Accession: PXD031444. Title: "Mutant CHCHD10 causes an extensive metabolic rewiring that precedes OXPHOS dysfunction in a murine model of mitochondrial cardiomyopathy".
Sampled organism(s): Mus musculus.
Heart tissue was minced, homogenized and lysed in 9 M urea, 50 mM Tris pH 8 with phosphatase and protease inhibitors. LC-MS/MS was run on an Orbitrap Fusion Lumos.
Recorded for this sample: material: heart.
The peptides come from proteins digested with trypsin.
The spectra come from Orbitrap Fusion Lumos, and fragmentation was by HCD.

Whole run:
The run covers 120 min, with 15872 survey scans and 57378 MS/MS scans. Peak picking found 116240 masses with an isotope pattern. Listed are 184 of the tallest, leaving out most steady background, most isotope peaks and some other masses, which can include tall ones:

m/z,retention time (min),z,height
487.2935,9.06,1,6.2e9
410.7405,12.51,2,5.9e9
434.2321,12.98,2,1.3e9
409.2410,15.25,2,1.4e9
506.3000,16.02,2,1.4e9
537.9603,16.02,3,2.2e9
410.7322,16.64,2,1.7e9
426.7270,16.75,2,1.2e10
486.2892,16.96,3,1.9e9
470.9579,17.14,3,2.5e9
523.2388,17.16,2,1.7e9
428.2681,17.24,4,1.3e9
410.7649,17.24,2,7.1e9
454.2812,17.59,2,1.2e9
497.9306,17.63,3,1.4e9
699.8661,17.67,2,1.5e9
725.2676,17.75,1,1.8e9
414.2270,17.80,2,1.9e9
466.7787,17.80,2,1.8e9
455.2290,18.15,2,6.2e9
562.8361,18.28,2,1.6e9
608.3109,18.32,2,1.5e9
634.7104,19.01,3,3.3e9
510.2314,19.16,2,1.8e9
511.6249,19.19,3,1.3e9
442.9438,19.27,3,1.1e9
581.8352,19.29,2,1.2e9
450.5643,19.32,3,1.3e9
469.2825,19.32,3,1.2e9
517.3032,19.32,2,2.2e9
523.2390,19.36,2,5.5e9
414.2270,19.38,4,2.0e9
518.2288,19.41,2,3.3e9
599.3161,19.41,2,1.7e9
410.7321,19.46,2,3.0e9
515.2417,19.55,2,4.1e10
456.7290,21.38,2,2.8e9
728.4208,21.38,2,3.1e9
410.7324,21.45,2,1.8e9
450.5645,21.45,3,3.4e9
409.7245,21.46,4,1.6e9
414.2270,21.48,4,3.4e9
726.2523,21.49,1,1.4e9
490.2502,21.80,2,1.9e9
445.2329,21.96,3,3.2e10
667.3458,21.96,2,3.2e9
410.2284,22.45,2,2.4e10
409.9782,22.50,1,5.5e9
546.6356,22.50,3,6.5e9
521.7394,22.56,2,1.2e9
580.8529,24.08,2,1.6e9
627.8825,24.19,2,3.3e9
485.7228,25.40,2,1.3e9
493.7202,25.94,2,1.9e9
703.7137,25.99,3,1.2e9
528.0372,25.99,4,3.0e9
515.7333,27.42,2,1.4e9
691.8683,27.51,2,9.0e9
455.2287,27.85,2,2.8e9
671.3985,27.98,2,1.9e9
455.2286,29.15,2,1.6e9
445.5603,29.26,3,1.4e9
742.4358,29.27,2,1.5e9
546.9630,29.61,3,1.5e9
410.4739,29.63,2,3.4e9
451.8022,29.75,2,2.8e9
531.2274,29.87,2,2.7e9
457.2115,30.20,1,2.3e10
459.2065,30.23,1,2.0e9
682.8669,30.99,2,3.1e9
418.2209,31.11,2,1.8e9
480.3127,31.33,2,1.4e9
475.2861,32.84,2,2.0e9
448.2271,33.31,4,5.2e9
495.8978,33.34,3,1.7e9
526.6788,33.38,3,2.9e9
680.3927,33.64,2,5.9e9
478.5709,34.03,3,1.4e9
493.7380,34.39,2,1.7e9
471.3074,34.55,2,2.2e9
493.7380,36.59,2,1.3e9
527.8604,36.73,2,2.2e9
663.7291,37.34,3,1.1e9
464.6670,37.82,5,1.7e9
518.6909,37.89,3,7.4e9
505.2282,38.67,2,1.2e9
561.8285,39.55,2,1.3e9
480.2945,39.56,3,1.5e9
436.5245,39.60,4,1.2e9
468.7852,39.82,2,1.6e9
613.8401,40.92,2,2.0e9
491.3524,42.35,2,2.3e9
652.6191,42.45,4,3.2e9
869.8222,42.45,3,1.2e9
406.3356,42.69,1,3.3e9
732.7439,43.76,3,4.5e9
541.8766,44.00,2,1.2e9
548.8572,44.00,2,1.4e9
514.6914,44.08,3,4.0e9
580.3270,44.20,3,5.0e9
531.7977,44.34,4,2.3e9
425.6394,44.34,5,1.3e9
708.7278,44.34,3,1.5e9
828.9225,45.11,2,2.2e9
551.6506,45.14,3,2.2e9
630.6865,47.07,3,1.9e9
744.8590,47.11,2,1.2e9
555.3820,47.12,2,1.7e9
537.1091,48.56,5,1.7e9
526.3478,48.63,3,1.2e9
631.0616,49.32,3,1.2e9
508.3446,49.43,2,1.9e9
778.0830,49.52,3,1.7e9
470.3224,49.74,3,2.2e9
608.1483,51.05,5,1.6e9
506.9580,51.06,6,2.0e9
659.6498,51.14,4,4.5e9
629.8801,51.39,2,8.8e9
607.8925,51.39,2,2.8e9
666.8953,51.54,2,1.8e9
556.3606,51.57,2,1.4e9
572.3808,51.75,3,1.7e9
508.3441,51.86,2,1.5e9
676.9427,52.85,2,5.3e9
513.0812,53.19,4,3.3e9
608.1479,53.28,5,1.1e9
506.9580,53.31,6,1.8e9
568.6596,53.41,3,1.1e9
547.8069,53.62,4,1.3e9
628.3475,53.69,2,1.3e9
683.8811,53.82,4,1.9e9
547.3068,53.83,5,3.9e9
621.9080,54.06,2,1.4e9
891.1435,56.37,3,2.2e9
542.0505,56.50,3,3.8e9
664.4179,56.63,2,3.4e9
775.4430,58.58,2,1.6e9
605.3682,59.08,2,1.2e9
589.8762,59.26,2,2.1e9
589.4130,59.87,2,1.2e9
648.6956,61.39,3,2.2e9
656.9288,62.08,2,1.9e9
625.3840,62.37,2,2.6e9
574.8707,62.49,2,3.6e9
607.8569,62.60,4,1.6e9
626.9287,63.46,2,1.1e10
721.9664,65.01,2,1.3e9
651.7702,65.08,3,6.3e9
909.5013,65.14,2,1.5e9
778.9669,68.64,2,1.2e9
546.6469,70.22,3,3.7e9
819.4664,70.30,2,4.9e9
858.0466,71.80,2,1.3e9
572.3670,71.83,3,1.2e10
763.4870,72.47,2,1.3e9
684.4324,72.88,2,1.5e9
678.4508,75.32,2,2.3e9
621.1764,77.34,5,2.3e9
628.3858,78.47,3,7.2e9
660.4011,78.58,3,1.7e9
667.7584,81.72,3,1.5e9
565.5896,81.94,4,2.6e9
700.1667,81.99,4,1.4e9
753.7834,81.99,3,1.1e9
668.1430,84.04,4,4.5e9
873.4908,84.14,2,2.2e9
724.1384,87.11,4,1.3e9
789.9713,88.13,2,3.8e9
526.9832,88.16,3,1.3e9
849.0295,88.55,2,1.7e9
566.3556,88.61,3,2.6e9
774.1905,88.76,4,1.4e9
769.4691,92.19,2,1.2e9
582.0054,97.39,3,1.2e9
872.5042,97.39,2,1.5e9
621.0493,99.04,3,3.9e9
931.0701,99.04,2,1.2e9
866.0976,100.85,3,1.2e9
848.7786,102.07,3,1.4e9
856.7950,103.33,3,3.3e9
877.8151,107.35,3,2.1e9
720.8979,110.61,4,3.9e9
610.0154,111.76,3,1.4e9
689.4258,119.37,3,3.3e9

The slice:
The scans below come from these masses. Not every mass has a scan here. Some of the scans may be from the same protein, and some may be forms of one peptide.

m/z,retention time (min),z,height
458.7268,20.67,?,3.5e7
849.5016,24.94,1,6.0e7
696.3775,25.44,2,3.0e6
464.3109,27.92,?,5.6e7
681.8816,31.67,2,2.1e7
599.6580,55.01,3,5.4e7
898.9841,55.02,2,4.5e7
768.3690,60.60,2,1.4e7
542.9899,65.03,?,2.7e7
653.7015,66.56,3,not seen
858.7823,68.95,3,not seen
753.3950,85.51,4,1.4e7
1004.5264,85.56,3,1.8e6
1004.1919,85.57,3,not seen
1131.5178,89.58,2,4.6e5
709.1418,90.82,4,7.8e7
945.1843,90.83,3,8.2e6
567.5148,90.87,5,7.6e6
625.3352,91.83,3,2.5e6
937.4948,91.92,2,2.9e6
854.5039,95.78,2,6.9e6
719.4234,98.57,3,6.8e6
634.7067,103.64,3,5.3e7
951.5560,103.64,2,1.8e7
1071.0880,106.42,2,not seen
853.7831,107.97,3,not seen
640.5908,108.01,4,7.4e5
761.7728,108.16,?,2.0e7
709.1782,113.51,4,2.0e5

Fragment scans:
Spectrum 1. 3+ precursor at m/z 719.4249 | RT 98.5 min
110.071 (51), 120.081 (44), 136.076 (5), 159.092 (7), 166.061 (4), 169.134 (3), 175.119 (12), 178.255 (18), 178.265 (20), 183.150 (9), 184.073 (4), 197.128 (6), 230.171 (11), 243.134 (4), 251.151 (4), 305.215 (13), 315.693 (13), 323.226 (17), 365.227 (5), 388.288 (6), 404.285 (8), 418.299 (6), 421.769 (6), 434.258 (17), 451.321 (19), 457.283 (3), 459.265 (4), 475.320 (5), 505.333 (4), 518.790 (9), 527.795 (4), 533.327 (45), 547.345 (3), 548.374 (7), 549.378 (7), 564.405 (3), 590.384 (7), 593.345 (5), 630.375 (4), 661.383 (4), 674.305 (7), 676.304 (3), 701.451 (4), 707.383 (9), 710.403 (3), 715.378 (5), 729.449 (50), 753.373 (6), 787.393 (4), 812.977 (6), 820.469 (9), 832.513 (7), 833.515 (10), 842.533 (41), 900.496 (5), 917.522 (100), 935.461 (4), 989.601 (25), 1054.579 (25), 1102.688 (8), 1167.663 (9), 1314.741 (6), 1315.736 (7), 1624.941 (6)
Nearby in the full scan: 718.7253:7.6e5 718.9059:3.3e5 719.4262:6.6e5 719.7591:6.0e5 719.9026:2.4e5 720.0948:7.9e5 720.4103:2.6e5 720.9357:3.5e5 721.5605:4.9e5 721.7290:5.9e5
Assignments: 175.119 (y1 +R), 593.345 (y5), 707.383 (y6 +N), 820.469 (y7 +L), 917.522 (y8 +P), 459.265 (y8^2), 1054.579 (y9 +H), 527.795 (y9^2), 1167.663 (y10 +I), 1314.741 (y11 +F), 434.258 (b1 +[+304.2071]-E), 533.327 (b2 +V), 630.375 (b3 +P), 729.449 (b4 +V), 842.533 (b5 +I), 989.601 (b6 +F), 1102.688 (b7 +I), 900.496 (y8-17), 518.790 (y9-18^2), 505.333 (a2), 701.451 (a4), 169.134 (int. VP-28), 197.128 (int. VP), 251.151 (int. IH), 457.283 (int. PVIF), 110.071 (imm(H)), 120.081 (imm(F)), 305.215 (tag ion), 1315.736 (y11+i)
Rank 1: [+304.2071]-EVPVIFIHPLNTGLFR (0.99)
Protein: Ral GTPase-activating protein subunit beta (Ralgapb, Q8BQZ4)

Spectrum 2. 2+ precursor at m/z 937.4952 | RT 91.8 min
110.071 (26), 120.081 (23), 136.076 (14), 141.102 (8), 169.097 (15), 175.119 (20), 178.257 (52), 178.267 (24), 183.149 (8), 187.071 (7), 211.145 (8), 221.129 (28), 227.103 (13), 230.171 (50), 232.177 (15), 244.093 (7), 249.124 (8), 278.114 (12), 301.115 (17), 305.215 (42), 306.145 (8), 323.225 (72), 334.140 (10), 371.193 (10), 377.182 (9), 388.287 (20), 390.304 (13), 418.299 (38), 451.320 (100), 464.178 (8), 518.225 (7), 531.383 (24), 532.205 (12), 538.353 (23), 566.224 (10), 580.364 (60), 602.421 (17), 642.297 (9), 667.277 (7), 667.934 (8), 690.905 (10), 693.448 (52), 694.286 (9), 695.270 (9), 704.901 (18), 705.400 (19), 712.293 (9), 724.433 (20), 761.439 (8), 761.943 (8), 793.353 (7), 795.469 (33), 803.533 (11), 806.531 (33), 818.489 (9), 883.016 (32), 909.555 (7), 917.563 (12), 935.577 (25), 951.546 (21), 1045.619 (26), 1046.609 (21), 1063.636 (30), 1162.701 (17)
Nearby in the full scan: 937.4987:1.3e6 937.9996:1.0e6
Assignments: 451.320 (y1 +K[+304.2071]), 580.364 (y2 +E), 693.448 (y3 +L), 806.531 (y4 +L), 935.577 (y5 +E), 1063.636 (y6 +Q), 1162.701 (y7 +V), 249.124 (b2 +TF), 306.145 (b3 +G), 712.293 (b6 +ENY), 917.563 (y5-18), 1045.619 (y6-18), 1046.609 (y6-17), 532.205 (b5-17), 694.286 (b6-18), 695.270 (b6-17), 793.353 (b7-18), 221.129 (a2), 301.115 (int. GEN), 334.140 (int. FGE), 371.193 (int. QEL), 377.182 (int. NYV), 464.178 (int. GENY), 120.081 (imm(F)), 136.076 (imm(Y)), 305.215 (tag ion)
Rank 1: TFGENYVQELLEK[+304.2071] (0.99)
Protein: Pyridoxal phosphate homeostasis protein (Plpbp, Q9Z2Y8)

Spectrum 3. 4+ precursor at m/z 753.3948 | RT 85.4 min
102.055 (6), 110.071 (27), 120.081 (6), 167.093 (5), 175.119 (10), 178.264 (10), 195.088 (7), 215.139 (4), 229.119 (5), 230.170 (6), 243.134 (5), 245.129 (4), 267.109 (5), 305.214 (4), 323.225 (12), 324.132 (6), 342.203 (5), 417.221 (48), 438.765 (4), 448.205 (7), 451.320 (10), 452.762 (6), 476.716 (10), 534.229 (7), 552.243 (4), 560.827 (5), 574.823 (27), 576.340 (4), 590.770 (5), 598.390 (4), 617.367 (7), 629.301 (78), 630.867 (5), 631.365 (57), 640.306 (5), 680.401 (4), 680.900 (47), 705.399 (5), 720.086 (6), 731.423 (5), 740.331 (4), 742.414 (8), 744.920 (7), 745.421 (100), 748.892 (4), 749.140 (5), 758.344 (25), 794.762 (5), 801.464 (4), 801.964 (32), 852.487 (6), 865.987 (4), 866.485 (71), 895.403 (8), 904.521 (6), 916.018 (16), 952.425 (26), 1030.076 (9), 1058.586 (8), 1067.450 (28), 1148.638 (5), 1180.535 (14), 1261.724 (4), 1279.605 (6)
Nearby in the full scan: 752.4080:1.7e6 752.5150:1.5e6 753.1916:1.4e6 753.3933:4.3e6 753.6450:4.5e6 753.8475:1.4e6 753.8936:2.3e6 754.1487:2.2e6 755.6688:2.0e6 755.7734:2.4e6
Assignments: 175.119 (y1 +R), 417.221 (y4 +GGQ), 629.301 (y6 +PD), 758.344 (y7 +E), 895.403 (y8 +H), 448.205 (y8^2), 952.425 (y9 +G), 476.716 (y9^2), 1067.450 (y10 +D), 534.229 (y10^2), 1180.535 (y11 +L), 590.770 (y11^2), 1279.605 (y12 +V), 640.306 (y12^2), 576.340 (b2 +[+304.2071]-RD), 904.521 (b5 +VQT), 452.762 (b5^2), 1148.638 (b7 +PF), 574.823 (b7^2), 1261.724 (b8 +L), 631.365 (b8^2), 680.900 (b9^2 +V), 745.421 (b10^2 +E), 801.964 (b11^2 +L), 866.485 (b12^2 +E), 916.018 (b13^2 +V), 1030.076 (b15^2 +LD), 1058.586 (b16^2 +G), 794.762 (b18^3 +HE), 740.331 (y7-18), 748.892 (precursor-18^4), 749.140 (precursor-17^4), 167.093 (int. GH-28), 195.088 (int. GH), 215.139 (int. EL-28), 229.119 (int. VE), 243.134 (int. EL), 245.129 (int. PF), 267.109 (int. HE), 324.132 (int. GHE), 342.203 (int. LVE), 102.055 (imm(E)), 110.071 (imm(H)), 120.081 (imm(F)), 305.214 (tag ion)
Rank 1: [+304.2071]-RDVQTPFLVELEVLDGHEPDGGQR (0.99)
Protein: Acyl-coenzyme A thioesterase 2, mitochondrial (Acot2, Q9QYR9)

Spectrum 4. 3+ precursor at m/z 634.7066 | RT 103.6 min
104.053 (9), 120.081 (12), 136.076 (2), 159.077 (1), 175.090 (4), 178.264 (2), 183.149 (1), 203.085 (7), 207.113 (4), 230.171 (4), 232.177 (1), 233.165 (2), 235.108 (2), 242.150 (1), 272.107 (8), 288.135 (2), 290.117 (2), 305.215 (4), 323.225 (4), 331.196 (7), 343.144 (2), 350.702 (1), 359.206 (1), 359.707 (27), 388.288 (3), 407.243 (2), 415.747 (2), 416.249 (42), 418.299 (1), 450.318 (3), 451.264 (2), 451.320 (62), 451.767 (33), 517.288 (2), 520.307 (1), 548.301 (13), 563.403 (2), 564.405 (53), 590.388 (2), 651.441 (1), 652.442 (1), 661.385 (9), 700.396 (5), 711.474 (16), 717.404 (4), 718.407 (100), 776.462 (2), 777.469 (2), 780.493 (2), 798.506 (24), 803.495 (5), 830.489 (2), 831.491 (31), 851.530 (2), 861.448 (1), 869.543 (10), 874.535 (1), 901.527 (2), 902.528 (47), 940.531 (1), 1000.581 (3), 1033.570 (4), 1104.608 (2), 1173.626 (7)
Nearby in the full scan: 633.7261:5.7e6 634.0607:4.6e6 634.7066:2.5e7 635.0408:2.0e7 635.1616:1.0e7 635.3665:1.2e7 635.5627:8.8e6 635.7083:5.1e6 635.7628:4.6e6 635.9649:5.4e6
Assignments: 451.320 (y1 +K[+304.2071]), 564.405 (y2 +L), 711.474 (y3 +F), 798.506 (y4 +S), 869.543 (y5 +A), 1000.581 (y6 +M), 548.301 (b3 +[+304.2071]-GGE), 661.385 (b4 +L), 718.407 (b5 +G), 831.491 (b6 +L), 902.528 (b7 +A), 1033.570 (b8 +M), 1104.608 (b9 +A), 780.493 (y4-18), 851.530 (y5-18), 700.396 (b5-18), 1173.626 (b10-18), 520.307 (a3), 803.495 (a6), 874.535 (a7), 159.077 (int. AS), 175.090 (int. AM-28), 203.085 (int. AM), 207.113 (int. SF-28), 235.108 (int. SF), 242.150 (int. GLA), 272.107 (int. MAS-18), 290.117 (int. MAS), 104.053 (imm(M)), 120.081 (imm(F)), 305.215 (tag ion)
Rank 1: [+304.2071]-GGELGLAMASFLK[+304.2071] (0.99)
Protein: Acyl-coenzyme A thioesterase 2, mitochondrial (Acot2, Q9QYR9) (or a close relative)

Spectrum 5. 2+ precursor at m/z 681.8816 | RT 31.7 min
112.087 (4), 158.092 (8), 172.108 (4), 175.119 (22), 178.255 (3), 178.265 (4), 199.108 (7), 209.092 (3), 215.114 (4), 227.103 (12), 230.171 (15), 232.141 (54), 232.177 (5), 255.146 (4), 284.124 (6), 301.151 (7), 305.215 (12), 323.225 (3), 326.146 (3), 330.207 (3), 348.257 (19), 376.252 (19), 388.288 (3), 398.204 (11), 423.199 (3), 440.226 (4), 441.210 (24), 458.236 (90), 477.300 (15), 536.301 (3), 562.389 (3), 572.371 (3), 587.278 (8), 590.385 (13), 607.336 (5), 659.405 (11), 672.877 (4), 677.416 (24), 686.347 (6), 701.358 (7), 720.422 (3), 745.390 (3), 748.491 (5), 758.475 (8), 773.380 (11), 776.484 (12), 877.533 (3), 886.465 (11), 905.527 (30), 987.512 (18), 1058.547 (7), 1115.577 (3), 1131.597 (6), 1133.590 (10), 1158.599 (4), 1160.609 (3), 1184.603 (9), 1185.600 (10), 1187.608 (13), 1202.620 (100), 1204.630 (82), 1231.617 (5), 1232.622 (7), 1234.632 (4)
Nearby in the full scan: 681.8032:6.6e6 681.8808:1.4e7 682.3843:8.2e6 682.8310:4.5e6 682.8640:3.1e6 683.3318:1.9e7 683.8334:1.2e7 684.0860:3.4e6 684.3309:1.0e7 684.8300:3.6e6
Assignments: 175.119 (y1 +R), 232.141 (y2 +G), 458.236 (y4 +PE), 587.278 (y5 +E), 686.347 (y6 +V), 773.380 (y7 +S), 886.465 (y8 +L), 987.512 (y9 +T), 376.252 (b1 +[+304.2071]-A), 477.300 (b2 +T), 590.385 (b3 +L), 677.416 (b4 +S), 776.484 (b5 +V), 905.527 (b6 +E), 158.092 (y1-17), 215.114 (y2-17), 440.226 (y4-18), 441.210 (y4-17), 572.371 (b3-18), 659.405 (b4-18), 758.475 (b5-18), 348.257 (a1), 562.389 (a3), 748.491 (a5), 877.533 (a6), 672.877 (precursor-18^2), 199.108 (int. EP-28), 209.092 (int. EP-18), 227.103 (int. EP), 284.124 (int. PEG), 112.087 (imm(R-17)), 305.215 (tag ion)
Rank 1: [+304.2071]-ATLSVEPEGR (0.99)
Protein: Acyl-coenzyme A thioesterase 2, mitochondrial (Acot2, Q9QYR9)

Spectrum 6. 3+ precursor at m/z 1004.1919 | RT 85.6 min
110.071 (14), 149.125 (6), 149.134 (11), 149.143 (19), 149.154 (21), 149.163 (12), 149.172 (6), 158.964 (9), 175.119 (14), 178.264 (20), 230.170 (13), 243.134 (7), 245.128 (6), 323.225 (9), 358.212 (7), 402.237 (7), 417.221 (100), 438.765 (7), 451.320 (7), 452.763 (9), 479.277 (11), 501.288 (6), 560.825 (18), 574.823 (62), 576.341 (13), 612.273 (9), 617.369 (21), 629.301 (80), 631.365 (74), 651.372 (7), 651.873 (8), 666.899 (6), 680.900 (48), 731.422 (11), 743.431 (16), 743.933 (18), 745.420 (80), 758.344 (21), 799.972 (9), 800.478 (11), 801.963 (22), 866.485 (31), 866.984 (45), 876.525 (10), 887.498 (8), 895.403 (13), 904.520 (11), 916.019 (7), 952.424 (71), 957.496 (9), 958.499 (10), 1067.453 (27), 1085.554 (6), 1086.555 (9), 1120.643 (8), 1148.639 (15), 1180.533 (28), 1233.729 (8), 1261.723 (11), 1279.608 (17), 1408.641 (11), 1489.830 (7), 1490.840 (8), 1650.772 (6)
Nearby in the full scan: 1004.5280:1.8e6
The same neutral mass as scan 3, at another charge and at about the same time. Shared peaks include scan 3's y4, y6, y7, y8, y9, y10, y11 and y12.
Assignments: 175.119 (y1 +R), 417.221 (y4 +GGQ), 629.301 (y6 +PD), 758.344 (y7 +E), 895.403 (y8 +H), 952.424 (y9 +G), 1067.453 (y10 +D), 1180.533 (y11 +L), 1279.608 (y12 +V), 1408.641 (y13 +E), 1650.772 (y15 +EL), 576.341 (b2 +[+304.2071]-RD), 402.237 (b4^2 +VQ), 904.520 (b5 +T), 452.763 (b5^2), 501.288 (b6^2 +P), 1148.639 (b7 +F), 574.823 (b7^2), 1261.723 (b8 +L), 631.365 (b8^2), 680.900 (b9^2 +V), 1489.830 (b10 +E), 745.420 (b10^2), 801.963 (b11^2 +L), 866.485 (b12^2 +E), 916.019 (b13^2 +V), 612.273 (y6-17), 887.498 (b5-17), 876.525 (a5), 1120.643 (a7), 1233.729 (a8), 243.134 (int. EL), 245.128 (int. PF), 358.212 (int. PFL), 110.071 (imm(H)), 866.984 (b12^2+i), 1490.840 (b10+i)
Rank 1: [+304.2071]-RDVQTPFLVELEVLDGHEPDGGQR (0.99)
Protein: Acyl-coenzyme A thioesterase 2, mitochondrial (Acot2, Q9QYR9)

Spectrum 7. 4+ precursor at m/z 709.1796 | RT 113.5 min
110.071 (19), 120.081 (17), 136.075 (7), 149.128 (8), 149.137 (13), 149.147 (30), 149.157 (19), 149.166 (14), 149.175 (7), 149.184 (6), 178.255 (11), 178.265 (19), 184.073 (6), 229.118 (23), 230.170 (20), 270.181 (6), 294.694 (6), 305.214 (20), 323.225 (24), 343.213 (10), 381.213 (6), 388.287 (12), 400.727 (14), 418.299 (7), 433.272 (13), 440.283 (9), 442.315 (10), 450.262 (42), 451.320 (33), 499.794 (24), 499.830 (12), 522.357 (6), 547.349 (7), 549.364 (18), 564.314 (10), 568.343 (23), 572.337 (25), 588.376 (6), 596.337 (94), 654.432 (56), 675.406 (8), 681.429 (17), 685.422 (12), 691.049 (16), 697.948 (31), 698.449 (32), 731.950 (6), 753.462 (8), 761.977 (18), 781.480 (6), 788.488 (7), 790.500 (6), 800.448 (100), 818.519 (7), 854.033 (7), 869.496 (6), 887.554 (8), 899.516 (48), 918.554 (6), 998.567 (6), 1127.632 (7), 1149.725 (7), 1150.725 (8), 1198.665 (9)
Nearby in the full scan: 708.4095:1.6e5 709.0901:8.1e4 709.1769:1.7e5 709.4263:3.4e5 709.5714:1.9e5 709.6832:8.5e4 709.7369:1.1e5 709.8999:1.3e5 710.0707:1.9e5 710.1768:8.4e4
Assignments: 451.320 (y1 +K[+304.2071]), 442.315 (y2^2 +K[+304.2071]), 499.830 (y3^2 +D), 549.364 (y4^2 +V), 654.432 (y6^2 +PL), 697.948 (y7^2 +S), 761.977 (y8^2 +Q), 818.519 (y9^2 +L), 854.033 (y10^2 +A), 918.554 (y11^2 +E), 572.337 (b3 +[+304.2071]-D[-18.0106]GL), 685.422 (b4 +L), 800.448 (b5 +D), 899.516 (b6 +V), 1127.632 (b8 +VE), 1198.665 (b9 +A), 753.462 (y8-17^2), 305.214 (tag ion), 698.449 (y7^2+i)
Rank 1: [+304.2071]-D[-18.0106]GLLDVVEALQSPLVDK[+304.2071]K[+304.2071] (0.85)
Protein: Acyl-coenzyme A thioesterase 2, mitochondrial (Acot2, Q9QYR9)

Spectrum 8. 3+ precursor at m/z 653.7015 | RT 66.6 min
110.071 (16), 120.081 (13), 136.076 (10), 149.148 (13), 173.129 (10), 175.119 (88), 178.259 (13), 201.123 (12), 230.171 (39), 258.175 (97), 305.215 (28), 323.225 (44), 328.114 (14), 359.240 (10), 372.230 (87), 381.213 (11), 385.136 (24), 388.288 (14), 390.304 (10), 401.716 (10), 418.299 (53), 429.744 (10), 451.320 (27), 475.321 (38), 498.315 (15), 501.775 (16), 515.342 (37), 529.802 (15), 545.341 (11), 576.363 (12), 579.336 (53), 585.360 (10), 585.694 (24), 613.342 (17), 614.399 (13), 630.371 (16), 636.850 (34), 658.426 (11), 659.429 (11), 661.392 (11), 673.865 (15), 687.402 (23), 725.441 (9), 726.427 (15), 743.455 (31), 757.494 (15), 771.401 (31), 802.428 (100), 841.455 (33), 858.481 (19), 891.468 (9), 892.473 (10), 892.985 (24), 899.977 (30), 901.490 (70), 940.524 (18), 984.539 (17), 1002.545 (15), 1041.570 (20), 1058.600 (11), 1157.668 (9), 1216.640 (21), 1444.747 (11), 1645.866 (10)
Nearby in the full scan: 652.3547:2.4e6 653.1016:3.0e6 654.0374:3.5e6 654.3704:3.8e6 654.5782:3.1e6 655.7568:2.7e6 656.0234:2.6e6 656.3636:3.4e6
Assignments: 175.119 (y1 +R), 515.342 (y4 +AIR), 258.175 (y4^2), 630.371 (y5 +D), 743.455 (y6 +I), 372.230 (y6^2), 858.481 (y7 +D), 429.744 (y7^2), 1058.600 (y9 +TV), 529.802 (y9^2), 1157.668 (y10 +V), 579.336 (y10^2), 636.850 (y11^2 +D), 771.401 (y14^2 +GPD), 418.299 (b1 +[+304.2071]-L), 475.321 (b2 +G), 687.402 (b4 +PD), 802.428 (b5 +D), 901.490 (b6 +V), 1002.545 (b7 +T), 1216.640 (b9 +VD), 1444.747 (b11 +ID), 892.985 (b14^2 +AIR), 498.315 (y4-17), 613.342 (y5-17), 725.441 (y6-18), 726.427 (y6-17), 841.455 (y7-17), 940.524 (y8-17), 1041.570 (y9-17), 984.539 (b7-18), 390.304 (a1), 173.129 (int. VT-28), 201.123 (int. VT), 328.114 (int. PDD), 385.136 (int. GPDD), 305.215 (tag ion)
Rank 1: [+304.2071]-LGPDDVTVDIDAIRR (0.99)
Protein: Ubiquitin-protein ligase E3A (Ube3a, O08759)

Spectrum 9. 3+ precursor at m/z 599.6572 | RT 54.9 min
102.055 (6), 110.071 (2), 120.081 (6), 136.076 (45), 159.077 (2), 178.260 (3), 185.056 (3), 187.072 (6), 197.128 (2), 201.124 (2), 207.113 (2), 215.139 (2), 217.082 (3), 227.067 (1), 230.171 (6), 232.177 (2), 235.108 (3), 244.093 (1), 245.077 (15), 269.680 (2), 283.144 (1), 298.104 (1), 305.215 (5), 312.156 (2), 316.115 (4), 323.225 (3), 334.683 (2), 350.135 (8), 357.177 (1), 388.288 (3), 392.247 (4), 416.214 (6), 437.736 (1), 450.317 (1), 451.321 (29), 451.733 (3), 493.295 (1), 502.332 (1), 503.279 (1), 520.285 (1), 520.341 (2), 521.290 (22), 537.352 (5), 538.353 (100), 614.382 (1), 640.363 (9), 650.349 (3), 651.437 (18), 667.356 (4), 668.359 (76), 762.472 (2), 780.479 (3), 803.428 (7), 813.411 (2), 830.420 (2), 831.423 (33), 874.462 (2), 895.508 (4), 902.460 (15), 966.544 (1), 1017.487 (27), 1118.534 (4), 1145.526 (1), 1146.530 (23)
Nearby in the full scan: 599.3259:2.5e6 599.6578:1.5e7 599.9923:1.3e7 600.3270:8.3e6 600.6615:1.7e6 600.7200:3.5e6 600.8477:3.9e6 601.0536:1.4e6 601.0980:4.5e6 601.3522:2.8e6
Assignments: 451.321 (y1 +K[+304.2071]), 538.353 (y2 +S), 269.680 (y2^2), 651.437 (y3 +I), 780.479 (y4 +E), 895.508 (y5 +D), 966.544 (y6 +A), 392.247 (b1 +[+304.2071]-S), 521.290 (b2 +E), 668.359 (b3 +F), 831.423 (b4 +Y), 902.460 (b5 +A), 1017.487 (b6 +D), 1146.530 (b7 +E), 520.341 (y2-18), 762.472 (y4-18), 503.279 (b2-18), 650.349 (b3-18), 813.411 (b4-18), 493.295 (a2), 640.363 (a3), 803.428 (a4), 874.462 (a5), 1118.534 (a7), 159.077 (int. AD-28), 187.072 (int. AD), 201.124 (int. IS), 207.113 (int. YA-28), 217.082 (int. DE-28), 227.067 (int. DE-18), 235.108 (int. YA), 245.077 (int. DE), 298.104 (int. ADE-18), 316.115 (int. ADE), 350.135 (int. YAD), 102.055 (imm(E)), 120.081 (imm(F)), 136.076 (imm(Y)), 305.215 (tag ion)
Rank 1: [+304.2071]-SEFYADEISK[+304.2071] (0.99)
Protein: Acyl-coenzyme A thioesterase 2, mitochondrial (Acot2, Q9QYR9) (or a close relative)

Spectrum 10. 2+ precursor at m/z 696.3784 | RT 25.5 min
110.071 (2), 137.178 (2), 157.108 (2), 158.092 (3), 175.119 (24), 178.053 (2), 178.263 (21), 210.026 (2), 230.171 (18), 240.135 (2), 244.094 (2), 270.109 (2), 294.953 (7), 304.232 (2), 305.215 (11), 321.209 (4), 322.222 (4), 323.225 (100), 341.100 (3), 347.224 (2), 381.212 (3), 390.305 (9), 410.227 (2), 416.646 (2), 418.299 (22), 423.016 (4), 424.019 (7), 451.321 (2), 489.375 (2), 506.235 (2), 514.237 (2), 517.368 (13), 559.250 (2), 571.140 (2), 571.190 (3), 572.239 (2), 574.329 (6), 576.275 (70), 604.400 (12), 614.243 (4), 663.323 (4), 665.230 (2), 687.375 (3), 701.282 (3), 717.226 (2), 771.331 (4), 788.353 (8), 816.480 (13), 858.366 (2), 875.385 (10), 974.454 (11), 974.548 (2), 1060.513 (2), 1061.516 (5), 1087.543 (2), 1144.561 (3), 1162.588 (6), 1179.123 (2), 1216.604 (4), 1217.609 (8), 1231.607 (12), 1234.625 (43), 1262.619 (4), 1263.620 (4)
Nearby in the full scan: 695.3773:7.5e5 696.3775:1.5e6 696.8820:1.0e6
Assignments: 175.119 (y1 +R), 576.275 (y5), 788.353 (y7 +PD), 875.385 (y8 +S), 974.454 (y9 +V), 418.299 (b1 +[+304.2071]-L), 517.368 (b2 +V), 604.400 (b3 +S), 816.480 (b5 +PD), 974.548 (b7 +GT), 157.108 (y1-18), 158.092 (y1-17), 559.250 (y5-17), 771.331 (y7-17), 858.366 (y8-17), 390.305 (a1), 489.375 (a2), 687.375 (precursor-18^2), 270.109 (int. PDG), 614.243 (int. PDGTQD), 305.215 (tag ion)
Rank 1: [+304.2071]-LVSPDGTQDR (0.99)
Protein: ADAMTS-like 5 (Adamtsl5, D3Z689)

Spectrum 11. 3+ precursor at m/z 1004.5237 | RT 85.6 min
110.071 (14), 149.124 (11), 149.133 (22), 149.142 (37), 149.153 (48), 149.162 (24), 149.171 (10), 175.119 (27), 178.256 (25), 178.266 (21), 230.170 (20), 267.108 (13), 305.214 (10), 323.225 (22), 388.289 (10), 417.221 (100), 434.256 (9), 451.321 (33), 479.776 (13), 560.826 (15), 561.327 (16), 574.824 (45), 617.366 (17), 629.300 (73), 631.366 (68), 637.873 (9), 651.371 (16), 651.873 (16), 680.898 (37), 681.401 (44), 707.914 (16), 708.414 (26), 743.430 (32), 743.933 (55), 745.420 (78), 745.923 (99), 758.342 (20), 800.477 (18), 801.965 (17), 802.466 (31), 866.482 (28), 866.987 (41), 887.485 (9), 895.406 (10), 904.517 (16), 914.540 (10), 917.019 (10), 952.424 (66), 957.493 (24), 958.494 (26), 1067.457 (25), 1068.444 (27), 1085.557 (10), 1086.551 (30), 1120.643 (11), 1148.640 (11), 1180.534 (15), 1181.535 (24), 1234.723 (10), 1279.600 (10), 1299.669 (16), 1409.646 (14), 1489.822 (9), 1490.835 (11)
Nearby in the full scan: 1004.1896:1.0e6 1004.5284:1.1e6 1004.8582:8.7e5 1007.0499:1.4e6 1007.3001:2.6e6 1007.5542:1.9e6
Assignments: 175.119 (y1 +R), 417.221 (y4 +GGQ), 629.300 (y6 +PD), 758.342 (y7 +E), 895.406 (y8 +H), 952.424 (y9 +G), 1067.457 (y10 +D), 1180.534 (y11 +L), 1279.600 (y12 +V), 904.517 (b5), 1148.640 (b7 +PF), 574.824 (b7^2), 631.366 (b8^2 +L), 680.898 (b9^2 +V), 1489.822 (b10 +E), 745.420 (b10^2), 801.965 (b11^2 +L), 866.482 (b12^2 +E), 887.485 (b5-17), 1120.643 (a7), 267.108 (int. HE), 110.071 (imm(H)), 305.214 (tag ion), 681.401 (b9^2+i), 745.923 (b10^2+i), 802.466 (b11^2+i), 866.987 (b12^2+i), 1181.535 (y11+i), 1490.835 (b10+i)
Rank 1: [+304.2071]-RDVQTPFLVELEVLDGHEPDGGQR via the M+1 peak (0.99)
Protein: Acyl-coenzyme A thioesterase 2, mitochondrial (Acot2, Q9QYR9)

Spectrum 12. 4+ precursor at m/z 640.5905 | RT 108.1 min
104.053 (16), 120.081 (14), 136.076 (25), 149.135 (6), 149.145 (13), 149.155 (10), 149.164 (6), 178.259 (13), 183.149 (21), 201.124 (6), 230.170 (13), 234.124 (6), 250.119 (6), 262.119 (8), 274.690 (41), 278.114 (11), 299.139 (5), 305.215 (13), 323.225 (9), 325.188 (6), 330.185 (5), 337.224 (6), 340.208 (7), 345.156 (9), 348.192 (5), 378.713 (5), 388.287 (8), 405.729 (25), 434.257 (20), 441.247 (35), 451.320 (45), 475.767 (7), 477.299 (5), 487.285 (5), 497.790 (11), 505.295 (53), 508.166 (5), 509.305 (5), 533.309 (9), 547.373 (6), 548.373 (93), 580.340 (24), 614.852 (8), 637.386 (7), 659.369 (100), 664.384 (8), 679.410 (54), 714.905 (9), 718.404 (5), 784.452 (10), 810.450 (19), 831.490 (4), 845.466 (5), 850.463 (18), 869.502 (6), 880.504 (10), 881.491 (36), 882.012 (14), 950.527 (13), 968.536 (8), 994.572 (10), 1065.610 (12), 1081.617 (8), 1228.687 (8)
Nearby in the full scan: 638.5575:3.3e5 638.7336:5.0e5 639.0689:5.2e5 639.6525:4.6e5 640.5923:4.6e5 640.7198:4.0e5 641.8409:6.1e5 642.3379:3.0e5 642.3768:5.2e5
Assignments: 451.320 (y1 +K[+304.2071]), 548.373 (y2 +P), 274.690 (y2^2), 509.305 (b2 +[+304.2071]-GF), 580.340 (b3 +A), 679.410 (b4 +V), 810.450 (b5 +M), 881.491 (b6 +A), 994.572 (b7 +L), 1065.610 (b8 +A), 348.192 (int. LAY), 508.166 (int. NYDD), 104.053 (imm(M)), 120.081 (imm(F)), 136.076 (imm(Y)), 305.215 (tag ion)
Rank 1: [+304.2071]-GFAVMALAYYNYDDLPK[+304.2071] (0.99)
Protein: Acyl-coenzyme A thioesterase 2, mitochondrial (Acot2, Q9QYR9) (or a close relative)

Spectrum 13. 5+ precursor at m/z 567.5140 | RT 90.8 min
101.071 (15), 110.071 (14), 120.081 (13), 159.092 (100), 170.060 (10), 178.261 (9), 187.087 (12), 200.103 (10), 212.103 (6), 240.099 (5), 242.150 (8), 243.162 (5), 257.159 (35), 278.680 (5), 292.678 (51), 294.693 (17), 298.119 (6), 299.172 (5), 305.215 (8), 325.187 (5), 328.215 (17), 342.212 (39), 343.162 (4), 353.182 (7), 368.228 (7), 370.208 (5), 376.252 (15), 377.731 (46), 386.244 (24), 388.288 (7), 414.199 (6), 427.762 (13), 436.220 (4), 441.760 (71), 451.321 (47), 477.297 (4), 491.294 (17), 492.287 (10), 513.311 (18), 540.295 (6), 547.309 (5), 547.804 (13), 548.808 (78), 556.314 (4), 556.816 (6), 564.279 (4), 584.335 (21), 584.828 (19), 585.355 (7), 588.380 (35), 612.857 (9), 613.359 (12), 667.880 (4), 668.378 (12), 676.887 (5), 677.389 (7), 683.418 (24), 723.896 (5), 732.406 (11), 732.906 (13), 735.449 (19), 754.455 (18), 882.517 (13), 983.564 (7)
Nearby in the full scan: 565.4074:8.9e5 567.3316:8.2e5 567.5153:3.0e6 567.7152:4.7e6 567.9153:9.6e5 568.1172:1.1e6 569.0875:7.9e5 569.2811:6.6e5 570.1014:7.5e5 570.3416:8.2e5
Assignments: 451.321 (y1 +K[+304.2071]), 588.380 (y2 +H), 294.693 (y2^2), 735.449 (y3 +F), 368.228 (y3^2), 983.564 (y5 +TF), 492.287 (y5^2), 556.314 (y6^2 +Q), 612.857 (y7^2 +L), 676.887 (y8^2 +Q), 376.252 (b1 +[+304.2071]-A), 513.311 (b2 +H), 257.159 (b2^2), 292.678 (b3^2 +A), 683.418 (b4 +V), 342.212 (b4^2), 754.455 (b5 +A), 377.731 (b5^2), 882.517 (b6 +Q), 441.760 (b6^2), 491.294 (b7^2 +V), 548.808 (b8^2 +D), 547.309 (y6-18^2), 547.804 (y6-17^2), 667.880 (y8-18^2), 668.378 (y8-17^2), 732.406 (y9-17^2), 540.295 (b8-17^2), 200.103 (int. AQ), 242.150 (int. QL), 299.172 (int. VAQ), 343.162 (int. QVD), 370.208 (int. QQL), 414.199 (int. AQVD), 101.071 (imm(Q)), 110.071 (imm(H)), 120.081 (imm(F)), 159.092 (imm(W)), 305.215 (tag ion), 556.816 (y6^2+i), 613.359 (y7^2+i), 677.389 (y8^2+i), 732.906 (y9-17^2+i)
Rank 1: [+304.2071]-AHAVAQVDAWQQLQTFFHK[+304.2071] (0.99)
Protein: Acyl-coenzyme A thioesterase 2, mitochondrial (Acot2, Q9QYR9)

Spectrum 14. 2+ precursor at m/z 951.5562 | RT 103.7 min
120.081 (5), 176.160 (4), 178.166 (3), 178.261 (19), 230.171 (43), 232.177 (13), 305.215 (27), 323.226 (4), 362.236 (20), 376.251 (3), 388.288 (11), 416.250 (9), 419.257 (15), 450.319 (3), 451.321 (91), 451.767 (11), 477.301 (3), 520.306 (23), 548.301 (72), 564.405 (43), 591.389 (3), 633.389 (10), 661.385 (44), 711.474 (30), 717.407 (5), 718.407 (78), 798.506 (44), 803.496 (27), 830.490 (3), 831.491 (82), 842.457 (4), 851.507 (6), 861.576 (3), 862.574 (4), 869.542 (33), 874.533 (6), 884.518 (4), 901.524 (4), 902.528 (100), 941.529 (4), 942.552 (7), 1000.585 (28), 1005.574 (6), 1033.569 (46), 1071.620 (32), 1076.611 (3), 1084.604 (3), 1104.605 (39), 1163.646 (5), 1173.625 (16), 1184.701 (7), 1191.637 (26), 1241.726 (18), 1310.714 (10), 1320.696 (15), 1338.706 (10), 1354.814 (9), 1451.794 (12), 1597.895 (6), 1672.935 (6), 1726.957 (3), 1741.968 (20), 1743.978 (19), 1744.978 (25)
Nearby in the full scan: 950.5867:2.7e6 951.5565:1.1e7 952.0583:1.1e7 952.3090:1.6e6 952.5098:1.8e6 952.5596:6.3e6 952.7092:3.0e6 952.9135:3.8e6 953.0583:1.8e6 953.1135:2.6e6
Same neutral mass as scan 4, in a different charge state and at about the same time. Recurring here: that scan's b8, b9, y1, y2, y3, y4, y5 and y6.
Assignments: 451.321 (y1 +K[+304.2071]), 564.405 (y2 +L), 711.474 (y3 +F), 798.506 (y4 +S), 869.542 (y5 +A), 1000.585 (y6 +M), 1071.620 (y7 +A), 1184.701 (y8 +L), 1241.726 (y9 +G), 1354.814 (y10 +L), 362.236 (b1 +[+304.2071]-G), 419.257 (b2 +G), 548.301 (b3 +E), 661.385 (b4 +L), 718.407 (b5 +G), 831.491 (b6 +L), 902.528 (b7 +A), 1033.569 (b8 +M), 1104.605 (b9 +A), 1191.637 (b10 +S), 1338.706 (b11 +F), 1451.794 (b12 +L), 884.518 (b7-18), 1173.625 (b10-18), 1320.696 (b11-18), 520.306 (a3), 633.389 (a4), 803.496 (a6), 874.533 (a7), 1005.574 (a8), 1076.611 (a9), 1163.646 (a10), 1310.714 (a11), 942.552 (precursor-18^2), 120.081 (imm(F)), 305.215 (tag ion)
Rank 1: [+304.2071]-GGELGLAMASFLK[+304.2071] (0.99)
Protein: Acyl-coenzyme A thioesterase 2, mitochondrial (Acot2, Q9QYR9) (or a close relative)

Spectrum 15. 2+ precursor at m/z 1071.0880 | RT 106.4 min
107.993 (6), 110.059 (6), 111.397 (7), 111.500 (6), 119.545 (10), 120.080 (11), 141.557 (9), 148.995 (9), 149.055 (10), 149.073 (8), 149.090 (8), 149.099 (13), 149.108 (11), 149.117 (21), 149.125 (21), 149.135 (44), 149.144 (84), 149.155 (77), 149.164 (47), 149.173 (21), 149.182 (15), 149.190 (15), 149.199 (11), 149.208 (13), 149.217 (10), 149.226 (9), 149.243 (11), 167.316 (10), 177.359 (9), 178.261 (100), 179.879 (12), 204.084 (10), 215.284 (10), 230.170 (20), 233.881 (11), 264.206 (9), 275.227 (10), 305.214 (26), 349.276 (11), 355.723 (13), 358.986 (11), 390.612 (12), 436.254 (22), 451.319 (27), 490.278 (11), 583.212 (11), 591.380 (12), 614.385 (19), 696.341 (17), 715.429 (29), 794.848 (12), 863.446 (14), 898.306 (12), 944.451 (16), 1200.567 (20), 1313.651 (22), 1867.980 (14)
Assignments: 451.319 (y1 +K[+304.2071]), 614.385 (y2 +Y), 715.429 (y3 +T), 436.254 (b1 +[+304.2071]-M), 696.341 (b3 +ME), 944.451 (b5 +TF), 1200.567 (b7 +QQ), 1313.651 (b8 +L), 120.080 (imm(F)), 305.214 (tag ion)
Rank 1: [+304.2071]-MMETFQQLITYK[+304.2071] (0.99)
Protein: Ubiquitin-protein ligase E3A (Ube3a, O08759)

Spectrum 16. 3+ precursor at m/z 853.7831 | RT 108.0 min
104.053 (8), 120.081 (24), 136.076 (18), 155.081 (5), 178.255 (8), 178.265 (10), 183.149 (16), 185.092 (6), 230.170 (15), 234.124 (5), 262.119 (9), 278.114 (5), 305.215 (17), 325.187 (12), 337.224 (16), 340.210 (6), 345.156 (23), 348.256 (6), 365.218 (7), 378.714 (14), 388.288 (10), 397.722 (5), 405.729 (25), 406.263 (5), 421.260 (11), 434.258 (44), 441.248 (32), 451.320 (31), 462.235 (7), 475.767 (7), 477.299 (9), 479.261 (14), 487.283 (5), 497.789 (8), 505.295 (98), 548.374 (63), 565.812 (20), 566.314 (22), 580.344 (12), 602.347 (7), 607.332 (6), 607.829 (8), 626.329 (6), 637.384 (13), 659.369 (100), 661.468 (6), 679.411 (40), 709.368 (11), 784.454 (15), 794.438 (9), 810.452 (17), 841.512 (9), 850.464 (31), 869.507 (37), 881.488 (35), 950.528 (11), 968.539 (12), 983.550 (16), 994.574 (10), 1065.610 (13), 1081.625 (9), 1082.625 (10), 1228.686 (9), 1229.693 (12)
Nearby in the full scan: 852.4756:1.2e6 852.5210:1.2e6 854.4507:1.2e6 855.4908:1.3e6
Same neutral mass as scan 12, at another charge and at about the same time. The peaks in common include that scan's b3, b4, b5, b6, b7, b8, y1 and y2.
Assignments: 451.320 (y1 +K[+304.2071]), 548.374 (y2 +P), 580.344 (b3 +[+304.2071]-GFA), 679.411 (b4 +V), 810.452 (b5 +M), 881.488 (b6 +A), 994.574 (b7 +L), 1065.610 (b8 +A), 1228.686 (b9 +Y), 104.053 (imm(M)), 120.081 (imm(F)), 136.076 (imm(Y)), 305.215 (tag ion), 1229.693 (b9+i)
Rank 1: [+304.2071]-GFAVMALAYYNYDDLPK[+304.2071] (0.90)
Protein: Acyl-coenzyme A thioesterase 2, mitochondrial (Acot2, Q9QYR9) (or a close relative)

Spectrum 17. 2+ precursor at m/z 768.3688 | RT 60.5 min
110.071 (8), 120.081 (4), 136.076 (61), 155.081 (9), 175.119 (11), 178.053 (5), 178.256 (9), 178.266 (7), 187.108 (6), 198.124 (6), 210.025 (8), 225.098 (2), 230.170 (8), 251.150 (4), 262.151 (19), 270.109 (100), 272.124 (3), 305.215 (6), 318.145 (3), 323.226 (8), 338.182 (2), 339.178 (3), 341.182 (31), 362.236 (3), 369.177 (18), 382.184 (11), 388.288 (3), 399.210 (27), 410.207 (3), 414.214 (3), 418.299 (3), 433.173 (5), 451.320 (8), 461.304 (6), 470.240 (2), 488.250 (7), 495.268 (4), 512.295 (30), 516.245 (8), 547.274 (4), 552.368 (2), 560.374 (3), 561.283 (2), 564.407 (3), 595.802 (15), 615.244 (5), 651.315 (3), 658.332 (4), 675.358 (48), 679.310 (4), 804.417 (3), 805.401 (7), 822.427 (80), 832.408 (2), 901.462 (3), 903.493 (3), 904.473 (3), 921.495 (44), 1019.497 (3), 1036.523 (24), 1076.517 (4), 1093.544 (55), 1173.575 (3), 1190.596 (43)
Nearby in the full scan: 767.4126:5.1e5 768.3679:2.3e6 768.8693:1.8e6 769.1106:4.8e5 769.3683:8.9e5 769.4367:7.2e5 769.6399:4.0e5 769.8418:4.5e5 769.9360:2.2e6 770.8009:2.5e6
Assignments: none
Rank 1: none found

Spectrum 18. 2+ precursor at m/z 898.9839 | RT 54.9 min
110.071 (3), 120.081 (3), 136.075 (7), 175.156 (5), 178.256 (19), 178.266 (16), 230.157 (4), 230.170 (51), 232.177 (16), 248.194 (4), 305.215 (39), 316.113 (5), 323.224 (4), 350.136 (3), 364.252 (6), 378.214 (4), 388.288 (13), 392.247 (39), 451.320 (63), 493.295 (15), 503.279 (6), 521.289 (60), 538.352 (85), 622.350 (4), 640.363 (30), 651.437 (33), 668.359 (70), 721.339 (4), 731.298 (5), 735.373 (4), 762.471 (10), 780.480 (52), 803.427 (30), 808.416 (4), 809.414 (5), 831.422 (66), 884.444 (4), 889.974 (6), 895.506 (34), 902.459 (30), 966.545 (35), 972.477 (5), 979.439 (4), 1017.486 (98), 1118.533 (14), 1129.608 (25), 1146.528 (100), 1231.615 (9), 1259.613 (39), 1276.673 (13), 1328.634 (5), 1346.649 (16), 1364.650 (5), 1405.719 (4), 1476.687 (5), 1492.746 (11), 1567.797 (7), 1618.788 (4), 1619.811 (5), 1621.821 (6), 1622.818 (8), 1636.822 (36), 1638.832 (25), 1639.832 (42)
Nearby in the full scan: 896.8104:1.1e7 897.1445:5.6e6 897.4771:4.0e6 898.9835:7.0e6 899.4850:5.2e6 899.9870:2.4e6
The same neutral mass as scan 9, in a different charge state and at about the same time. The peaks in common include that scan's b6, b7, y1, y2, y3, y4, y5 and y6.
Assignments: 451.320 (y1 +K[+304.2071]), 538.352 (y2 +S), 651.437 (y3 +I), 780.480 (y4 +E), 895.506 (y5 +D), 966.545 (y6 +A), 1129.608 (y7 +Y), 1276.673 (y8 +F), 1405.719 (y9 +E), 392.247 (b1 +[+304.2071]-S), 521.289 (b2 +E), 668.359 (b3 +F), 831.422 (b4 +Y), 902.459 (b5 +A), 1017.486 (b6 +D), 1146.528 (b7 +E), 1259.613 (b8 +I), 1346.649 (b9 +S), 762.471 (y4-18), 503.279 (b2-18), 884.444 (b5-18), 1328.634 (b9-18), 364.252 (a1), 493.295 (a2), 640.363 (a3), 803.427 (a4), 1118.533 (a7), 1231.615 (a8), 889.974 (precursor-18^2), 316.113 (int. ADE), 350.136 (int. YAD), 120.081 (imm(F)), 136.075 (imm(Y)), 305.215 (tag ion)
Rank 1: [+304.2071]-SEFYADEISK[+304.2071] (0.99)
Protein: Acyl-coenzyme A thioesterase 2, mitochondrial (Acot2, Q9QYR9) (or a close relative)

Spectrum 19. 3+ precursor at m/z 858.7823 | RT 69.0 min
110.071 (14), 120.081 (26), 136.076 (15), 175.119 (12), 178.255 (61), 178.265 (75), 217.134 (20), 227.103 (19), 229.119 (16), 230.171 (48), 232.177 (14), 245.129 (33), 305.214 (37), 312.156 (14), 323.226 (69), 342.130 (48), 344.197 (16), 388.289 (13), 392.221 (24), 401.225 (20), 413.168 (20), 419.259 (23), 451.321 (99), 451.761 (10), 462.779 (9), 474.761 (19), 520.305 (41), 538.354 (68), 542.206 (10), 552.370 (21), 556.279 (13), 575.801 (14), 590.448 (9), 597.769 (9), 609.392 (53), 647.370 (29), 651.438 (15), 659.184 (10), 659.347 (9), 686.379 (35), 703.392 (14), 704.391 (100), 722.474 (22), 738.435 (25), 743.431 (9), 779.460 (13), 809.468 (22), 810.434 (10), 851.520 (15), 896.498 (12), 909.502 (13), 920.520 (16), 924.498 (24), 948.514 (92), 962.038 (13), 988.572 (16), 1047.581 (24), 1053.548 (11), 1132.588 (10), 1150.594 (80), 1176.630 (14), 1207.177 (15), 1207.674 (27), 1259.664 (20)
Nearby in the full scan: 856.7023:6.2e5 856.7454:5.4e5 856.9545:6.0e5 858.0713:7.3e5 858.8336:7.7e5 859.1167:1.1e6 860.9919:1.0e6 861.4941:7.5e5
Assignments: 451.321 (y1 +K[+304.2071]), 538.354 (y2 +S), 609.392 (y3 +A), 738.435 (y4 +E), 809.468 (y5 +A), 924.498 (y6 +D), 1053.548 (y7 +E), 1150.594 (y8 +P), 575.801 (y8^2), 419.259 (b1 +[+304.2071]-N), 520.305 (b2 +T), 704.391 (b4 +PS), 948.514 (b6 +PF), 1047.581 (b7 +V), 1176.630 (b8 +E), 1132.588 (y8-18), 686.379 (b4-18), 1259.664 (b9-18), 920.520 (a6), 217.134 (int. PF-28), 227.103 (int. PE), 229.119 (int. VE), 245.129 (int. PF), 342.130 (int. PED), 344.197 (int. PFV), 413.168 (int. PEDA), 120.081 (imm(F)), 305.214 (tag ion)
Rank 1: [+304.2071]-NTPSPFVETFPEDAEASK[+304.2071] (0.99)
Protein: Glutamate--cysteine ligase catalytic subunit (Gclc, P97494)

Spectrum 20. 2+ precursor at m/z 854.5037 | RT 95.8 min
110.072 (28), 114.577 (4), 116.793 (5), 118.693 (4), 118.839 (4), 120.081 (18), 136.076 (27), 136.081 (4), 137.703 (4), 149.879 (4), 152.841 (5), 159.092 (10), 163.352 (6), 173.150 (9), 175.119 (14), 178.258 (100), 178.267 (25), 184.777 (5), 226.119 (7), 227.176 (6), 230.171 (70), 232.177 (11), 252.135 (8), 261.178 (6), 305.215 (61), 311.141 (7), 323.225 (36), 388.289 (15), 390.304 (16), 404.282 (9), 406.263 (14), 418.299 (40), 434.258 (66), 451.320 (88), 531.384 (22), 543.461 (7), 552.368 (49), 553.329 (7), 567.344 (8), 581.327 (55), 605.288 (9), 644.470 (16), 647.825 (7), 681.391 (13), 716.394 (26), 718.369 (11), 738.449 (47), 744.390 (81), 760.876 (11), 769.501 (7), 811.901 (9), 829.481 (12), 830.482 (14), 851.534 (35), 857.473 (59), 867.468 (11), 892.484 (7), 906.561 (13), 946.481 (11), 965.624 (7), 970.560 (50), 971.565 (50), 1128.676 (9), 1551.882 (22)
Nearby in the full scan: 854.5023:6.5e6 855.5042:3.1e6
Assignments: 451.320 (y1 +K[+304.2071]), 552.368 (y2 +T), 738.449 (y3 +W), 851.534 (y4 +L), 434.258 (b1 +[+304.2071]-E), 581.327 (b2 +F), 744.390 (b3 +Y), 857.473 (b4 +I), 970.560 (b5 +L), 406.263 (a1), 553.329 (a2), 716.394 (a3), 829.481 (a4), 227.176 (int. IL), 311.141 (int. FY), 120.081 (imm(F)), 136.076 (imm(Y)), 159.092 (imm(W)), 305.215 (tag ion), 971.565 (b5+i)
Rank 1: [+304.2071]-EFYILWTK[+304.2071] (0.99)
Protein: Calpain-2 catalytic subunit (Capn2, O08529)

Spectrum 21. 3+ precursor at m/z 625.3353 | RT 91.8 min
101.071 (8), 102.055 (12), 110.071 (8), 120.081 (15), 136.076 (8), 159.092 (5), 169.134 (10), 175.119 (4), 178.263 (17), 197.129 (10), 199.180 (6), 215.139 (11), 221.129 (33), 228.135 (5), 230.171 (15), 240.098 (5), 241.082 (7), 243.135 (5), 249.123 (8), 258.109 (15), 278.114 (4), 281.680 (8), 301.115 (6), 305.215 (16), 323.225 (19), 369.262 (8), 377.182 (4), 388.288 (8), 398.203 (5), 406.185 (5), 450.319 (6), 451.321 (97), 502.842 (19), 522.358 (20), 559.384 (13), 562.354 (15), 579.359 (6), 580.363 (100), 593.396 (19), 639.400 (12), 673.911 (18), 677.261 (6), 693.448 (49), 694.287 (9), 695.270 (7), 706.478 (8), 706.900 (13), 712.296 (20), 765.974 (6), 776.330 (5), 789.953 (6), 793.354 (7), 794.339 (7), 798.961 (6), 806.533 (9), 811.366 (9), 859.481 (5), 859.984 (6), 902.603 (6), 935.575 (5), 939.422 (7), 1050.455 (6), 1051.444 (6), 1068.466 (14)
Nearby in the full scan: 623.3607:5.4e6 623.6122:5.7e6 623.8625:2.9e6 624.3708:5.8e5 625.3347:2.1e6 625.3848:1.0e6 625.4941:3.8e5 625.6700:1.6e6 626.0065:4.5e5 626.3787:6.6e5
Same neutral mass as scan 2, at another charge and at about the same time. The peaks in common include scan 2's b2, b6, y1, y2, y3, y4 and y5.
Assignments: 451.321 (y1 +K[+304.2071]), 580.363 (y2 +E), 693.448 (y3 +L), 806.533 (y4 +L), 935.575 (y5 +E), 249.123 (b2 +TF), 712.296 (b6), 811.366 (b7 +V), 939.422 (b8 +Q), 1068.466 (b9 +E), 562.354 (y2-18), 281.680 (y2-18^2), 694.287 (b6-18), 695.270 (b6-17), 793.354 (b7-18), 794.339 (b7-17), 1050.455 (b9-18), 1051.444 (b9-17), 221.129 (a2), 215.139 (int. EL-28), 228.135 (int. VQ), 240.098 (int. QE-18), 243.135 (int. EL), 258.109 (int. QE), 278.114 (int. NY), 301.115 (int. GEN), 377.182 (int. NYV), 101.071 (imm(Q)), 102.055 (imm(E)), 120.081 (imm(F)), 136.076 (imm(Y)), 305.215 (tag ion)
Rank 1: TFGENYVQELLEK[+304.2071] (0.99)
Protein: Pyridoxal phosphate homeostasis protein (Plpbp, Q9Z2Y8)

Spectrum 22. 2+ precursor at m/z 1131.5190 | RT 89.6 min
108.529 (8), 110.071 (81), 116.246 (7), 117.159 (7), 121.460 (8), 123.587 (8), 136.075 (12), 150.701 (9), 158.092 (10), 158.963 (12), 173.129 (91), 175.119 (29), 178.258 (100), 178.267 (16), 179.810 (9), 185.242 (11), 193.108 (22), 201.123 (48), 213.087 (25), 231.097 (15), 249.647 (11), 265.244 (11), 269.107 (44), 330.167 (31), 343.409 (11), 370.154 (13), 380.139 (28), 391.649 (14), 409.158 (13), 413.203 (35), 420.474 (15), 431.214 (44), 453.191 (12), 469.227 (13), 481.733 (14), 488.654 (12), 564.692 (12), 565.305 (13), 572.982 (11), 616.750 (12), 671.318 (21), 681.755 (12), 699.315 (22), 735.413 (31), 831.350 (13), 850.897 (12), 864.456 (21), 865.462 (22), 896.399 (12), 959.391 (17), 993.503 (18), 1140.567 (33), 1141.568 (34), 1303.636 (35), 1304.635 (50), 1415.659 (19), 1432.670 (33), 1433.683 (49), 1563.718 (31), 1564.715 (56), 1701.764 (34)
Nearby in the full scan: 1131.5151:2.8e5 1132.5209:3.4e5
Assignments: 175.119 (y1 +R), 565.305 (y4 +NYL), 735.413 (y6 +AV), 864.456 (y7 +E), 993.503 (y8 +E), 1140.567 (y9 +F), 1303.636 (y10 +Y), 1432.670 (y11 +E), 1563.718 (y12 +M), 850.897 (y13^2 +H), 201.123 (b2 +SI), 330.167 (b3 +E), 431.214 (b4 +T), 699.315 (b6 +MH), 959.391 (b8 +ME), 158.092 (y1-17), 1415.659 (y11-17), 413.203 (b4-18), 173.129 (a2), 671.318 (a6), 213.087 (int. ET-18), 231.097 (int. ET), 269.107 (int. MH), 370.154 (int. TMH), 110.071 (imm(H)), 136.075 (imm(Y)), 865.462 (y7+i), 1141.568 (y9+i), 1304.635 (y10+i), 1433.683 (y11+i), 1564.715 (y12+i)
Rank 1: SIETMHMEYFEEAVNYLR (0.99)
Protein: Acyl-coenzyme A thioesterase 2, mitochondrial (Acot2, Q9QYR9)

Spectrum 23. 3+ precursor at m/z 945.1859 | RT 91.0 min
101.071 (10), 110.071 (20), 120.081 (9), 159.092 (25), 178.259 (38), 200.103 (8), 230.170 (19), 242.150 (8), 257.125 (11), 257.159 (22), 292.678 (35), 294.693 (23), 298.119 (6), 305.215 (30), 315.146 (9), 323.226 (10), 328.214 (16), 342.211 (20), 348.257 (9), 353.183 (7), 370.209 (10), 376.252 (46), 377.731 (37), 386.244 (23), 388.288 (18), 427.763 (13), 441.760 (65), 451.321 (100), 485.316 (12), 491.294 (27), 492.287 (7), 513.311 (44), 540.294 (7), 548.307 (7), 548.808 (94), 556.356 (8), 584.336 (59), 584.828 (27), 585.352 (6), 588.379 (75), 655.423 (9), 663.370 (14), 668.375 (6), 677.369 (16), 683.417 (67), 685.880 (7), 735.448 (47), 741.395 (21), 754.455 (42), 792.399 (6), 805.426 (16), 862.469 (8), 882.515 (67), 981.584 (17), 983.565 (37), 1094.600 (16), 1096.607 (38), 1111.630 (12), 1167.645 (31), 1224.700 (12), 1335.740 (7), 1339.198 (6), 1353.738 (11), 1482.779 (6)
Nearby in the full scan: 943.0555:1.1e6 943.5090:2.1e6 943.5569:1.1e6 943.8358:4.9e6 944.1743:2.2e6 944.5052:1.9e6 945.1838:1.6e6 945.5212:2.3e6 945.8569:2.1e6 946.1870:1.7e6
The same neutral mass as scan 13, in a different charge state and at about the same time. The peaks in common include scan 13's b7^2, b8^2, y1, y2, y2^2, y3, y5 and y5^2.
Assignments: 451.321 (y1 +K[+304.2071]), 588.379 (y2 +H), 294.693 (y2^2), 735.448 (y3 +F), 983.565 (y5 +TF), 492.287 (y5^2), 1111.630 (y6 +Q), 1224.700 (y7 +L), 376.252 (b1 +[+304.2071]-A), 513.311 (b2 +H), 257.159 (b2^2), 292.678 (b3^2 +A), 683.417 (b4 +V), 342.211 (b4^2), 754.455 (b5 +A), 377.731 (b5^2), 882.515 (b6 +Q), 441.760 (b6^2), 981.584 (b7 +V), 491.294 (b7^2), 1096.607 (b8 +D), 548.808 (b8^2), 1167.645 (b9 +A), 677.369 (b10^2 +W), 741.395 (b11^2 +Q), 805.426 (b12^2 +Q), 1094.600 (y6-17), 1335.740 (y8-17), 668.375 (y8-17^2), 540.294 (b8-17^2), 348.257 (a1), 485.316 (a2), 556.356 (a3), 655.423 (a4), 200.103 (int. AQ), 242.150 (int. QL), 257.125 (int. QQ), 315.146 (int. WQ), 370.209 (int. QQL), 101.071 (imm(Q)), 110.071 (imm(H)), 120.081 (imm(F)), 159.092 (imm(W)), 305.215 (tag ion)
Rank 1: [+304.2071]-AHAVAQVDAWQQLQTFFHK[+304.2071] (0.98)
Protein: Acyl-coenzyme A thioesterase 2, mitochondrial (Acot2, Q9QYR9)

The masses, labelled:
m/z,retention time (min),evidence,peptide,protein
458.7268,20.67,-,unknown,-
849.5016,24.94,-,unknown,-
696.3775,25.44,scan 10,[+304.2071]-LVSPDGTQDR,Adamtsl5
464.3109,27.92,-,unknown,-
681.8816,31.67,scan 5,[+304.2071]-ATLSVEPEGR,Acot2
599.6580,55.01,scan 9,[+304.2071]-SEFYADEISK[+304.2071],Acot2 (or a close relative)
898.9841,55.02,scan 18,[+304.2071]-SEFYADEISK[+304.2071],Acot2 (or a close relative)
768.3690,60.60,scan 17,unknown,-
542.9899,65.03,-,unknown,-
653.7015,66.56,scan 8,[+304.2071]-LGPDDVTVDIDAIRR,Ube3a
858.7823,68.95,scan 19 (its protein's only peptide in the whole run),[+304.2071]-NTPSPFVETFPEDAEASK[+304.2071],Gclc (rests on one peptide)
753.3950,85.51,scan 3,[+304.2071]-RDVQTPFLVELEVLDGHEPDGGQR,Acot2
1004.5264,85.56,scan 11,[+304.2071]-RDVQTPFLVELEVLDGHEPDGGQR via the M+1 peak,Acot2
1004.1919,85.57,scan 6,[+304.2071]-RDVQTPFLVELEVLDGHEPDGGQR,Acot2
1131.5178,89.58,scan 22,SIETMHMEYFEEAVNYLR,Acot2
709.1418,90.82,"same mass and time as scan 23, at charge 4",[+304.2071]-AHAVAQVDAWQQLQTFFHK[+304.2071],Acot2
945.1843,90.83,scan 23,[+304.2071]-AHAVAQVDAWQQLQTFFHK[+304.2071],Acot2
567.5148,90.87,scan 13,[+304.2071]-AHAVAQVDAWQQLQTFFHK[+304.2071],Acot2
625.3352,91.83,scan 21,TFGENYVQELLEK[+304.2071],Plpbp
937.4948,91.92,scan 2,TFGENYVQELLEK[+304.2071],Plpbp
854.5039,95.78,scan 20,[+304.2071]-EFYILWTK[+304.2071],Capn2
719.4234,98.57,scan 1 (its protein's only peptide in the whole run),[+304.2071]-EVPVIFIHPLNTGLFR,Ralgapb (rests on one peptide)
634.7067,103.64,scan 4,[+304.2071]-GGELGLAMASFLK[+304.2071],Acot2 (or a close relative)
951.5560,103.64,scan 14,[+304.2071]-GGELGLAMASFLK[+304.2071],Acot2 (or a close relative)
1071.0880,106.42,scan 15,[+304.2071]-MMETFQQLITYK[+304.2071],Ube3a
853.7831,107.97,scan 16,[+304.2071]-GFAVMALAYYNYDDLPK[+304.2071],Acot2 (or a close relative)
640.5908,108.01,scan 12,[+304.2071]-GFAVMALAYYNYDDLPK[+304.2071],Acot2 (or a close relative)
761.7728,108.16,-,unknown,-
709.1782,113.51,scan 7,[+304.2071]-D[-18.0106]GLLDVVEALQSPLVDK[+304.2071]K[+304.2071],Acot2

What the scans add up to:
- Scans 3, 4, 5, 6, 7, 9, 11, 12, 13, 14, 16, 18, 22 and 23: 8 peptides of Acyl-coenzyme A thioesterase 2, mitochondrial (Acot2, Q9QYR9). These scans cover residues 44-53, 137-160, 223-257, 275-287, 328-345, 370-379 and 429-447 of its 453 residues. 3 of the peptides could also come from a close relative.
- Scans 8 and 15: 2 peptides of Ubiquitin-protein ligase E3A (Ube3a, O08759). These scans cover residues 222-236 and 334-345 of its 870 residues.